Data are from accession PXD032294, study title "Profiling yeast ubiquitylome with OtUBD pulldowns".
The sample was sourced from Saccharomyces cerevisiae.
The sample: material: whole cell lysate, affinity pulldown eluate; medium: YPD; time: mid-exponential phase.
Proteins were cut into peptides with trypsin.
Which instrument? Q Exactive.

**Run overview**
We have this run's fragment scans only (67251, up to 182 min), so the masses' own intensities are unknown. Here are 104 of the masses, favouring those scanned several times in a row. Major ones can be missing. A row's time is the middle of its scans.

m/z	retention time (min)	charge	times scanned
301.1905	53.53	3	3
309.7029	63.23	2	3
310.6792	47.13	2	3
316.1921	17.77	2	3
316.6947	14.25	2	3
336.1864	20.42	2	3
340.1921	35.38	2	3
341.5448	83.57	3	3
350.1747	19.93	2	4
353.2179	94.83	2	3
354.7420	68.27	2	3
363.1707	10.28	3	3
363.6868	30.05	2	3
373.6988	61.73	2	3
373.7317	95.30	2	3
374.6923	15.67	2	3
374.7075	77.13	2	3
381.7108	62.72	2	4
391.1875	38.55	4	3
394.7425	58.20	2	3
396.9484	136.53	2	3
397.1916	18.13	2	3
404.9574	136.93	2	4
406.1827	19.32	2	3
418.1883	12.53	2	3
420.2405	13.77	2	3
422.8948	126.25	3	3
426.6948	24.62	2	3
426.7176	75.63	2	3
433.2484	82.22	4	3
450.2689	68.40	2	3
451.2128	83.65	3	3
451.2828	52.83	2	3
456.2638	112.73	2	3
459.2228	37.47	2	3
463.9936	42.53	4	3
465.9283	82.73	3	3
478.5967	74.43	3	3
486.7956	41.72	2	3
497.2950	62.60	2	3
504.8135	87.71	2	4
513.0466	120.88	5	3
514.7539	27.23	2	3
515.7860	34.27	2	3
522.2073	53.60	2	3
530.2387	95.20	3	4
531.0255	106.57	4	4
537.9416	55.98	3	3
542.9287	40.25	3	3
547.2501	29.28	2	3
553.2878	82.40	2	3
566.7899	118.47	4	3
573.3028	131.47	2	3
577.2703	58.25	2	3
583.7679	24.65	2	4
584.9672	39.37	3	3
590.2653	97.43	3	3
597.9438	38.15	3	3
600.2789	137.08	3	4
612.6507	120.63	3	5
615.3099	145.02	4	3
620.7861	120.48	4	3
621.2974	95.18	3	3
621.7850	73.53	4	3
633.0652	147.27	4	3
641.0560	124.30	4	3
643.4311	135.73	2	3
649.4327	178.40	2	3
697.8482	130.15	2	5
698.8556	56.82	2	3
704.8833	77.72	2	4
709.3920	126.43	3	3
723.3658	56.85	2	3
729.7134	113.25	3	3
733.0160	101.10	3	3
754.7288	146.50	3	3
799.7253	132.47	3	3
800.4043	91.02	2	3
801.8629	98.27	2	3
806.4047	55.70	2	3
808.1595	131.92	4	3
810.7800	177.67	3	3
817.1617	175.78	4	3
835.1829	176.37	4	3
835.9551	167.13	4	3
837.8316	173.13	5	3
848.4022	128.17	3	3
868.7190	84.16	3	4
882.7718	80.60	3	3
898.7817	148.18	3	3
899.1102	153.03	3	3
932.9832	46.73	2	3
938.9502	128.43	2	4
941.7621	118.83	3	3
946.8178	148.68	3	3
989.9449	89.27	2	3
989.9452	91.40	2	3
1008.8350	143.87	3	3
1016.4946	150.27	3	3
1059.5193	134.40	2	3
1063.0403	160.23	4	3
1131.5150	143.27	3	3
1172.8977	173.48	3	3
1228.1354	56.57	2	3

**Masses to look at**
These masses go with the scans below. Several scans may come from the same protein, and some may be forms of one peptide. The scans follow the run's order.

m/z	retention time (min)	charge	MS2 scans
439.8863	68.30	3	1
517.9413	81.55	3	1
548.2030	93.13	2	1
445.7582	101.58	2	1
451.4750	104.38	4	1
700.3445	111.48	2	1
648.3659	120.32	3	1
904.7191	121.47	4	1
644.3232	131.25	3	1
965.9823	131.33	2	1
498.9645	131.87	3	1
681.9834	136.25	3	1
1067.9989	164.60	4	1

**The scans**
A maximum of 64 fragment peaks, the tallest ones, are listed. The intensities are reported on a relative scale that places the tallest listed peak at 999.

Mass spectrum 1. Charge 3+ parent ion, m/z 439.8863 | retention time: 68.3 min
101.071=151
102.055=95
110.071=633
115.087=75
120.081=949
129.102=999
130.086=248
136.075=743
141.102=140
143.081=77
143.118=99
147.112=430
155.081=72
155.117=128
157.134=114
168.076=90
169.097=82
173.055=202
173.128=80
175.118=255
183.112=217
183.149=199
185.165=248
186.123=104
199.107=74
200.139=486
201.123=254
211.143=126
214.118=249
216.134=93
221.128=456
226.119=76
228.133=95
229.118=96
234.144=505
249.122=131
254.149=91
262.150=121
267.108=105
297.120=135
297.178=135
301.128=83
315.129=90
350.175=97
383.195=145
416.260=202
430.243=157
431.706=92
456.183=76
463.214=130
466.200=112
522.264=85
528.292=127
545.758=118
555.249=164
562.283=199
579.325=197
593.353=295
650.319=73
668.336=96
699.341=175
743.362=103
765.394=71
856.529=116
Candidate sequences:
  NIDLYHVNDSK 99%
Annotation:
| m/z | ion |
|---|---|
| 147.112 | y1 |
| 234.144 | y2 |
| 463.214 | y4 |
| 562.283 | y5 |
| 699.341 | y6 |
| 350.175 | y6^2+ |
| 431.706 | y7^2+ |
| 545.758 | y9^2+ |
| 228.133 | b2 |
| 129.102 | y1-H2O |
| 130.086 | y1-NH3 |
| 216.134 | y2-H2O |
| 200.139 | a2 |
| 110.071 | imm(H) |
| 136.075 | imm(Y) |

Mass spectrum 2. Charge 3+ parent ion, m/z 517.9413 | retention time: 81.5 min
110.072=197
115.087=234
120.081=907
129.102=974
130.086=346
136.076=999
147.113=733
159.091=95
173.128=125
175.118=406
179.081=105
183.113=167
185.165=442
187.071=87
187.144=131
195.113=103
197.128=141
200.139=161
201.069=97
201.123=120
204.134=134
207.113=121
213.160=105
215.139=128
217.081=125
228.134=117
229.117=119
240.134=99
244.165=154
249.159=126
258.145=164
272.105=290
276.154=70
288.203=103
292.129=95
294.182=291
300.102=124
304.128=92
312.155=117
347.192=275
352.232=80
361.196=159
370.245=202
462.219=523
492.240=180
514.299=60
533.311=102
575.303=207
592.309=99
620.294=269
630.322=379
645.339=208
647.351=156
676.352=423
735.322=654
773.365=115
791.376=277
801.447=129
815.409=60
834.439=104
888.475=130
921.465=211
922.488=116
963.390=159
Candidate sequences:
  KIQYNLDTIDAEK as its M+1 isotope 99%
Annotation:
| m/z | ion |
|---|---|
| 147.113 | y1 |
| 276.154 | y2 |
| 347.192 | y3 |
| 462.219 | y4 |
| 575.303 | y5 |
| 676.352 | y6 |
| 791.376 | y7 |
| 370.245 | b3 |
| 533.311 | b4 |
| 647.351 | b5 |
| 129.102 | y1-H2O |
| 130.086 | y1-NH3 |
| 258.145 | y2-H2O |
| 773.365 | y7-H2O |
| 352.232 | b3-H2O |
| 630.322 | b5-NH3 |
| 136.076 | imm(Y) |

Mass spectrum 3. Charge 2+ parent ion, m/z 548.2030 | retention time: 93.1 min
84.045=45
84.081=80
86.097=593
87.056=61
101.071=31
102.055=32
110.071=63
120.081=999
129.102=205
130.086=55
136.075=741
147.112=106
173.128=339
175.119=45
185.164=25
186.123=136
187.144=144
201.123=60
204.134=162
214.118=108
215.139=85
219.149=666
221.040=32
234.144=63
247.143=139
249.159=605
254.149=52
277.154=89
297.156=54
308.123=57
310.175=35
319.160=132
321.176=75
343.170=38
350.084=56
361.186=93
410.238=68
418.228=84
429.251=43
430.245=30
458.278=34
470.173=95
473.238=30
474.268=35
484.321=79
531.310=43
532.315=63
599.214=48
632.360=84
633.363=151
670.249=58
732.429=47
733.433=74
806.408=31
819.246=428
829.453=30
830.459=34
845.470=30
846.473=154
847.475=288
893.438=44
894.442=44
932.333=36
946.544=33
Candidate sequences:
  YIC[Methylthio]AEC[Methylthio]SSK 99%
Annotation:
| m/z | ion |
|---|---|
| 147.112 | y1 |
| 234.144 | y2 |
| 321.176 | y3 |
| 470.173 | y4 |
| 599.214 | y5 |
| 670.249 | y6 |
| 819.246 | y7 |
| 932.333 | y8 |
| 277.154 | b2 |
| 129.102 | y1-H2O |
| 130.086 | y1-NH3 |
| 249.159 | a2 |
| 350.084 | int C[Methylthio]AE |
| 84.045 | imm(E-H2O) |
| 84.081 | imm(K-NH3) |
| 86.097 | imm(L/I) |
| 102.055 | imm(E) |
| 136.075 | imm(Y) |

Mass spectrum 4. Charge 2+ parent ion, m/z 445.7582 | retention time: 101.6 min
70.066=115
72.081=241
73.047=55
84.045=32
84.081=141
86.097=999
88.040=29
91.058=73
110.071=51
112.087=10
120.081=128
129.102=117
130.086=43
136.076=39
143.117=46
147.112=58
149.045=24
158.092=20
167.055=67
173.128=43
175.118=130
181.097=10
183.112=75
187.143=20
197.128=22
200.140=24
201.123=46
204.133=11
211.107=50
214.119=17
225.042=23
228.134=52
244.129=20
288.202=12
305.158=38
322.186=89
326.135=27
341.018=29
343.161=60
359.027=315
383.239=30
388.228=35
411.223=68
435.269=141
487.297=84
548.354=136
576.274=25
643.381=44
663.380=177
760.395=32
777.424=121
Candidate sequences:
  LNDLIFR 99%
Annotation:
| m/z | ion |
|---|---|
| 175.118 | y1 |
| 322.186 | y2 |
| 435.269 | y3 |
| 548.354 | y4 |
| 663.380 | y5 |
| 777.424 | y6 |
| 228.134 | b2 |
| 343.161 | b3 |
| 158.092 | y1-NH3 |
| 305.158 | y2-NH3 |
| 760.395 | y6-NH3 |
| 211.107 | b2-NH3 |
| 326.135 | b3-NH3 |
| 200.140 | a2 |
| 86.097 | imm(L/I) |
| 88.040 | imm(D) |
| 112.087 | imm(R-NH3) |
| 120.081 | imm(F) |

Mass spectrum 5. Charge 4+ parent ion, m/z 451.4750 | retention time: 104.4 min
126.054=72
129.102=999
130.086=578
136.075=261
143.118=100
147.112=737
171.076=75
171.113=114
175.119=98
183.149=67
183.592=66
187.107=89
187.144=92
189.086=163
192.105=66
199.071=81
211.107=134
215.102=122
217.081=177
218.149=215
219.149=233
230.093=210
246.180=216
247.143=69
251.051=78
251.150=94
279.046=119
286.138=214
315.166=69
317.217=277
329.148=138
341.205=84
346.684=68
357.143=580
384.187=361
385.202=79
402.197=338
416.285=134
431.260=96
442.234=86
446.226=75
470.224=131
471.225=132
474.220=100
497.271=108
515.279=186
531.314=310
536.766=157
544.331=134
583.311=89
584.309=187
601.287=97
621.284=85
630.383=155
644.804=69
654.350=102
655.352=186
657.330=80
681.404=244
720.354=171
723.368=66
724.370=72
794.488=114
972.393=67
Candidate sequences:
  KGESLSEC[Methylthio]ELHLNVAK 99%
Annotation:
| m/z | ion |
|---|---|
| 147.112 | y1 |
| 218.149 | y2 |
| 317.217 | y3 |
| 431.260 | y4 |
| 681.404 | y6 |
| 341.205 | y6^2+ |
| 794.488 | y7 |
| 536.766 | y9^2+ |
| 601.287 | y10^2+ |
| 644.804 | y11^2+ |
| 315.166 | b3 |
| 402.197 | b4 |
| 515.279 | b5 |
| 129.102 | y1-H2O |
| 130.086 | y1-NH3 |
| 384.187 | b4-H2O |
| 497.271 | b5-H2O |
Probable co-eluting peptide: FVKPC[Methylthio]VVDVAVK/3 at m/z 450.58, with y2 246.180, b2 247.143, y4 416.285, y5 531.314, b5 621.284, y6 630.383, b6 720.354

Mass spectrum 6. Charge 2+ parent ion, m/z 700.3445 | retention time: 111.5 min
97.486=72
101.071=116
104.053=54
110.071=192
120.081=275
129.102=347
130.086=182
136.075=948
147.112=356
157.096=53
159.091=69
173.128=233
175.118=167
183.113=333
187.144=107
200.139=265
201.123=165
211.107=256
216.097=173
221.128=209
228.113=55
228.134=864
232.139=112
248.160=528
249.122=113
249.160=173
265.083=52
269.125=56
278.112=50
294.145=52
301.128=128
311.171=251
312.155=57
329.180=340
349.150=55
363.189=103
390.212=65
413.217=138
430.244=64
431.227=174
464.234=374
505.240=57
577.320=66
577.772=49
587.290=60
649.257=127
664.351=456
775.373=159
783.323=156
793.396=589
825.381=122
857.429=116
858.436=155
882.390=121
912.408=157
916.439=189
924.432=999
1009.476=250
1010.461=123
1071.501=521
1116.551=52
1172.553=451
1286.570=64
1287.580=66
Candidate sequences:
  LNTFMESITDTK 99%
Annotation:
| m/z | ion |
|---|---|
| 147.112 | y1 |
| 248.160 | y2 |
| 363.189 | y3 |
| 464.234 | y4 |
| 577.320 | y5 |
| 664.351 | y6 |
| 793.396 | y7 |
| 924.432 | y8 |
| 1071.501 | y9 |
| 1172.553 | y10 |
| 228.134 | b2 |
| 329.180 | b3 |
| 129.102 | y1-H2O |
| 130.086 | y1-NH3 |
| 775.373 | y7-H2O |
| 577.772 | y10-H2O^2+ |
| 211.107 | b2-NH3 |
| 311.171 | b3-H2O |
| 312.155 | b3-NH3 |
| 200.139 | a2 |
| 173.128 | int SI-CO |
| 183.113 | int SI-H2O |
| 201.123 | int SI |
| 216.097 | int NT |
| 221.128 | int TF-CO |
| 249.122 | int TF |
| 104.053 | imm(M) |
| 120.081 | imm(F) |

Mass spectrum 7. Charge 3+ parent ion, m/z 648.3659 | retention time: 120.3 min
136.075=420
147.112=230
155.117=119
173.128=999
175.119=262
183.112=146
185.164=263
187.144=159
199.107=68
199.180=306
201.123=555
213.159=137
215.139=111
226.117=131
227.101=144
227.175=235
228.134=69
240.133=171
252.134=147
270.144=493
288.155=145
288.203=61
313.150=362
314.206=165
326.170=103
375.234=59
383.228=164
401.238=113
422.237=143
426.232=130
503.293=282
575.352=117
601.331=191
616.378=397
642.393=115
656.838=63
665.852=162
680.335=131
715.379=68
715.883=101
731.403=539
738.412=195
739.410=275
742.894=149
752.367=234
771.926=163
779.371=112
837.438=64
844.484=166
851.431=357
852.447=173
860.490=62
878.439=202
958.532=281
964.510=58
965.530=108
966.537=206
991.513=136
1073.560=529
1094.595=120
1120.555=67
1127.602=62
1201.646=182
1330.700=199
Candidate sequences:
  LSSLLVEKDNLDINTLR 99%
Annotation:
| m/z | ion |
|---|---|
| 175.119 | y1 |
| 288.203 | y2 |
| 503.293 | y4 |
| 616.378 | y5 |
| 731.403 | y6 |
| 844.484 | y7 |
| 958.532 | y8 |
| 1073.560 | y9 |
| 1201.646 | y10 |
| 601.331 | y10^2+ |
| 1330.700 | y11 |
| 665.852 | y11^2+ |
| 715.379 | y12^2+ |
| 771.926 | y13^2+ |
| 201.123 | b2 |
| 288.155 | b3 |
| 401.238 | b4 |
| 656.838 | y11-H2O^2+ |
| 183.112 | b2-H2O |
| 270.144 | b3-H2O |
| 383.228 | b4-H2O |
| 173.128 | a2 |
| 185.164 | int LV-CO |
| 187.144 | int TL-CO |
| 199.180 | int LL-CO |
| 213.159 | int LV |
| 215.139 | int TL |
| 227.175 | int LL |
| 228.134 | int NL |
| 314.206 | int SLL |
| 715.883 | y12^2+ M+1 |

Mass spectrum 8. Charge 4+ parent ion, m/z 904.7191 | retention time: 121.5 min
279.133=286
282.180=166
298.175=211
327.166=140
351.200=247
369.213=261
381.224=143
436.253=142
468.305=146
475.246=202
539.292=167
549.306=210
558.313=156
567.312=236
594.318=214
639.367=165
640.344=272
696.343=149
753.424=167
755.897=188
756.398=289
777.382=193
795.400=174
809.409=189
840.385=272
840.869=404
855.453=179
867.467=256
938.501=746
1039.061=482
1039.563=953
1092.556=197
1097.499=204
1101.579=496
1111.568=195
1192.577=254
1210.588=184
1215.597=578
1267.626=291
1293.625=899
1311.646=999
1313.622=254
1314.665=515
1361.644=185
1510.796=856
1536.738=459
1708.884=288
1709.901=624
Candidate sequences:
  NSPAFPTHSASITPQPLASPTPVVNYANITSAHPK as its M+3 isotope 90%
Annotation:
| m/z | ion |
|---|---|
| 381.224 | y3 |
| 539.292 | y5 |
| 640.344 | y6 |
| 753.424 | y7 |
| 867.467 | y8 |
| 938.501 | y9 |
| 1101.579 | y10 |
| 1215.597 | y11 |
| 1314.665 | y12 |
| 1510.796 | y14 |
| 755.897 | y14^2+ |
| 1708.884 | y16 |
| 1039.061 | y20^2+ |
| 1097.499 | b11 |
| 1210.588 | b12 |
| 1311.646 | b13 |
| 1536.738 | b15 |
| 1192.577 | b12-H2O |
| 1293.625 | b13-H2O |
| 696.343 | b14-NH3^2+ |
| 282.180 | int PLA |
| 298.175 | int TPV |
| 327.166 | int TPQ |
| 369.213 | int PLAS |
| 436.253 | int PQPL |
| 567.312 | int PLASPT |
| 756.398 | y14^2+ M+1 |
| 1039.563 | y20^2+ M+1 |
| 1709.901 | y16 M+1 |

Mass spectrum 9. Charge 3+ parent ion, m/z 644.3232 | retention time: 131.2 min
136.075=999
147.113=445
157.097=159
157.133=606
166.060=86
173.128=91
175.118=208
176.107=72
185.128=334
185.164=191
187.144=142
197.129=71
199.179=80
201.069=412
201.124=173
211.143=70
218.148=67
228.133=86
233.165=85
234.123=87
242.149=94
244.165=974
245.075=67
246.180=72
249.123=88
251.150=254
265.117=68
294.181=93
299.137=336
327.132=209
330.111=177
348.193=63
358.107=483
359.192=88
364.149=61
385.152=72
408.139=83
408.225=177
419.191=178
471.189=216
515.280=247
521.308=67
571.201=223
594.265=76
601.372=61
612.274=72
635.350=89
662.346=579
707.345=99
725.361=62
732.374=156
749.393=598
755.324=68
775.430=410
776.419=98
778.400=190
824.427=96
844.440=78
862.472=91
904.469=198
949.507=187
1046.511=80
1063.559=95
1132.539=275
Candidate sequences:
  AIYYEDINSINNLNFK 99%
Annotation:
| m/z | ion |
|---|---|
| 147.113 | y1 |
| 294.181 | y2 |
| 408.225 | y3 |
| 521.308 | y4 |
| 635.350 | y5 |
| 749.393 | y6 |
| 862.472 | y7 |
| 949.507 | y8 |
| 1063.559 | y9 |
| 185.128 | b2 |
| 348.193 | b3 |
| 755.324 | b6 |
| 157.133 | a2 |
| 408.139 | int YED |
| 571.201 | int YYED |
| 136.075 | imm(Y) |

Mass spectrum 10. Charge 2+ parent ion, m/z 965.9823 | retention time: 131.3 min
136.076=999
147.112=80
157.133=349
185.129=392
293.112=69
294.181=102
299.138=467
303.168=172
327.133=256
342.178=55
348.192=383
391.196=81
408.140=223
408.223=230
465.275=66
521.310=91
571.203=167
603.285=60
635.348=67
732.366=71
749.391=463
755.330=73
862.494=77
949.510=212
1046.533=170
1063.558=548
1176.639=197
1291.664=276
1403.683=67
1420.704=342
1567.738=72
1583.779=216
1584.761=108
The same neutral mass as scan 9, at another charge and at about the same time. Shared peaks include that scan's y1, y2, y3, y4, y5, y6, y8 and y9.
Candidate sequences:
  AIYYEDINSINNLNFK 99%
Annotation:
| m/z | ion |
|---|---|
| 147.112 | y1 |
| 294.181 | y2 |
| 408.223 | y3 |
| 521.310 | y4 |
| 635.348 | y5 |
| 749.391 | y6 |
| 949.510 | y8 |
| 1063.558 | y9 |
| 1176.639 | y10 |
| 1291.664 | y11 |
| 1420.704 | y12 |
| 1583.779 | y13 |
| 185.129 | b2 |
| 348.192 | b3 |
| 755.330 | b6 |
| 391.196 | y3-NH3 |
| 732.366 | y6-NH3 |
| 1046.533 | y9-NH3 |
| 1403.683 | y12-NH3 |
| 157.133 | a2 |
| 293.112 | int YE |
| 299.138 | int YY-CO |
| 327.133 | int YY |
| 342.178 | int INN |
| 408.140 | int YED |
| 571.203 | int YYED |
| 136.076 | imm(Y) |

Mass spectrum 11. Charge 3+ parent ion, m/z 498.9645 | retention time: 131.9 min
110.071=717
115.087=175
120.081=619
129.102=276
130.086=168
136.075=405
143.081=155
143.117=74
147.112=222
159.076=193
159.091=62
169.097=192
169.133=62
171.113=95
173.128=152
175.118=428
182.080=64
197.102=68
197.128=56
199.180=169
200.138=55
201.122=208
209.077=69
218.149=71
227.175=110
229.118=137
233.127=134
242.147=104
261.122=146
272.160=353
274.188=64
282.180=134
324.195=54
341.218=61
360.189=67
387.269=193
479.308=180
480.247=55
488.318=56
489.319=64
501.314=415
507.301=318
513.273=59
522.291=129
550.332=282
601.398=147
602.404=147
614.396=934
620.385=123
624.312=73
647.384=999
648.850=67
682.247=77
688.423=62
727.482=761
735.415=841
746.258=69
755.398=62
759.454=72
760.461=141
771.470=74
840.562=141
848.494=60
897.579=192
Candidate sequences:
  GRPPVIDLPYVLR 99%
Annotation:
| m/z | ion |
|---|---|
| 175.118 | y1 |
| 387.269 | y3 |
| 550.332 | y4 |
| 647.384 | y5 |
| 324.195 | y5^2+ |
| 760.461 | y6 |
| 507.301 | b5 |
| 620.385 | b6 |
| 735.415 | b7 |
| 848.494 | b8 |
| 197.102 | b2-NH3 |
| 479.308 | a5 |
| 360.189 | int PYV |
| 522.291 | int PPVID |
| 136.075 | imm(Y) |
Probable co-eluting peptide: TGLLLNLVR/2 at m/z 499.82, with b2 159.076, b3 272.160, y2 274.188, y4 501.314, y5 614.396, y6 727.482, y7 840.562, y8 897.579

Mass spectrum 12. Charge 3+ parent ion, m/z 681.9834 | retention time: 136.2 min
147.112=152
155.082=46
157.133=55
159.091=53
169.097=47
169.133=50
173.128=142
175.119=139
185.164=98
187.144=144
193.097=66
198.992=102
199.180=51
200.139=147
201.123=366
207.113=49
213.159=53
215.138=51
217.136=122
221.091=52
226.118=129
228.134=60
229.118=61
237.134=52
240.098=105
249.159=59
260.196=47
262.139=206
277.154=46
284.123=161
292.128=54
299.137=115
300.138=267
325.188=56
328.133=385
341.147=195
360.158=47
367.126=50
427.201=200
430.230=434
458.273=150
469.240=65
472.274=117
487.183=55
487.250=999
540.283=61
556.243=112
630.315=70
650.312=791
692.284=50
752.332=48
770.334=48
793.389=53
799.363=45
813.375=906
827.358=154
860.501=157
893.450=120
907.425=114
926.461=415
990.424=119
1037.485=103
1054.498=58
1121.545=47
Candidate sequences:
  DIEDMALYSVNYGDSPVR 80%
Annotation:
| m/z | ion |
|---|---|
| 175.119 | y1 |
| 458.273 | y4 |
| 630.315 | y6 |
| 793.389 | y7 |
| 907.425 | y8 |
| 229.118 | b2 |
| 770.334 | b7-H2O |
| 201.123 | a2 |

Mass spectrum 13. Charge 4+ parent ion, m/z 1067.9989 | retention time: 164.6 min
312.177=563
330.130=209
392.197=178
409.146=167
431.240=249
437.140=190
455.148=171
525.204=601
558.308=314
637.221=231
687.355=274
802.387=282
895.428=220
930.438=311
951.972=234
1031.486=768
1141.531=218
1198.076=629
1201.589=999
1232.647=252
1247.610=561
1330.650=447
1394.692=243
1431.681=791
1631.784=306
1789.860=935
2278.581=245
Candidate sequences:
  ENNNAEFNAYHTLTAEEAAEFIGTSLTEGLTQDEFVHR 90%
Annotation:
| m/z | ion |
|---|---|
| 312.177 | y2 |
| 558.308 | y4 |
| 687.355 | y5 |
| 802.387 | y6 |
| 930.438 | y7 |
| 1031.486 | y8 |
| 1201.589 | y10 |
| 1330.650 | y11 |
| 1431.681 | y12 |
| 1631.784 | y14 |
| 1789.860 | y16 |
| 895.428 | y16^2+ |
| 951.972 | y17^2+ |
| 455.148 | b4-NH3 |
| 525.204 | b5-H2O |
| 330.130 | int AEE |

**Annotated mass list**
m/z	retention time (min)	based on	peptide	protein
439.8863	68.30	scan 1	NIDLYHVNDSK	SVL3
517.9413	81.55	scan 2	KIQYNLDTIDAEK as its M+1 isotope	NUP133
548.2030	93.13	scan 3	YIC[Methylthio]AEC[Methylthio]SSK	RPC10
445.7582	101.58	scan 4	LNDLIFR	NUP133
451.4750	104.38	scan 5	KGESLSEC[Methylthio]ELHLNVAK	NUP133
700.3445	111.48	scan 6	LNTFMESITDTK	NUP133
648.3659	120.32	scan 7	LSSLLVEKDNLDINTLR	NUP133
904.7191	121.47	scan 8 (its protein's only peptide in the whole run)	NSPAFPTHSASITPQPLASPTPVVNYANITSAHPK as its M+3 isotope	RSC1 (rests on one peptide)
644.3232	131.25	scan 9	AIYYEDINSINNLNFK	NUP133
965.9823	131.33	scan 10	AIYYEDINSINNLNFK	NUP133
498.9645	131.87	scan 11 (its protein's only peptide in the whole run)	GRPPVIDLPYVLR	RSC1 (rests on one peptide)
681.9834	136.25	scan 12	DIEDMALYSVNYGDSPVR (uncertain)	SVL3, if the peptide is right
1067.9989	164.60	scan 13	ENNNAEFNAYHTLTAEEAAEFIGTSLTEGLTQDEFVHR	ENA1

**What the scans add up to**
- Scans 2, 4, 5, 6, 7, 9 and 10: 6 peptides of Nucleoporin NUP133 (NUP133, P36161). These scans cover residues 172-187, 383-394, 857-863 and 913-958 of its 1157 residues.
- Scans 8 and 11: 2 peptides of Chromatin structure-remodeling complex subunit RSC1 (RSC1, P53236). These scans cover residues 188-222 and 228-240 of its 928 residues.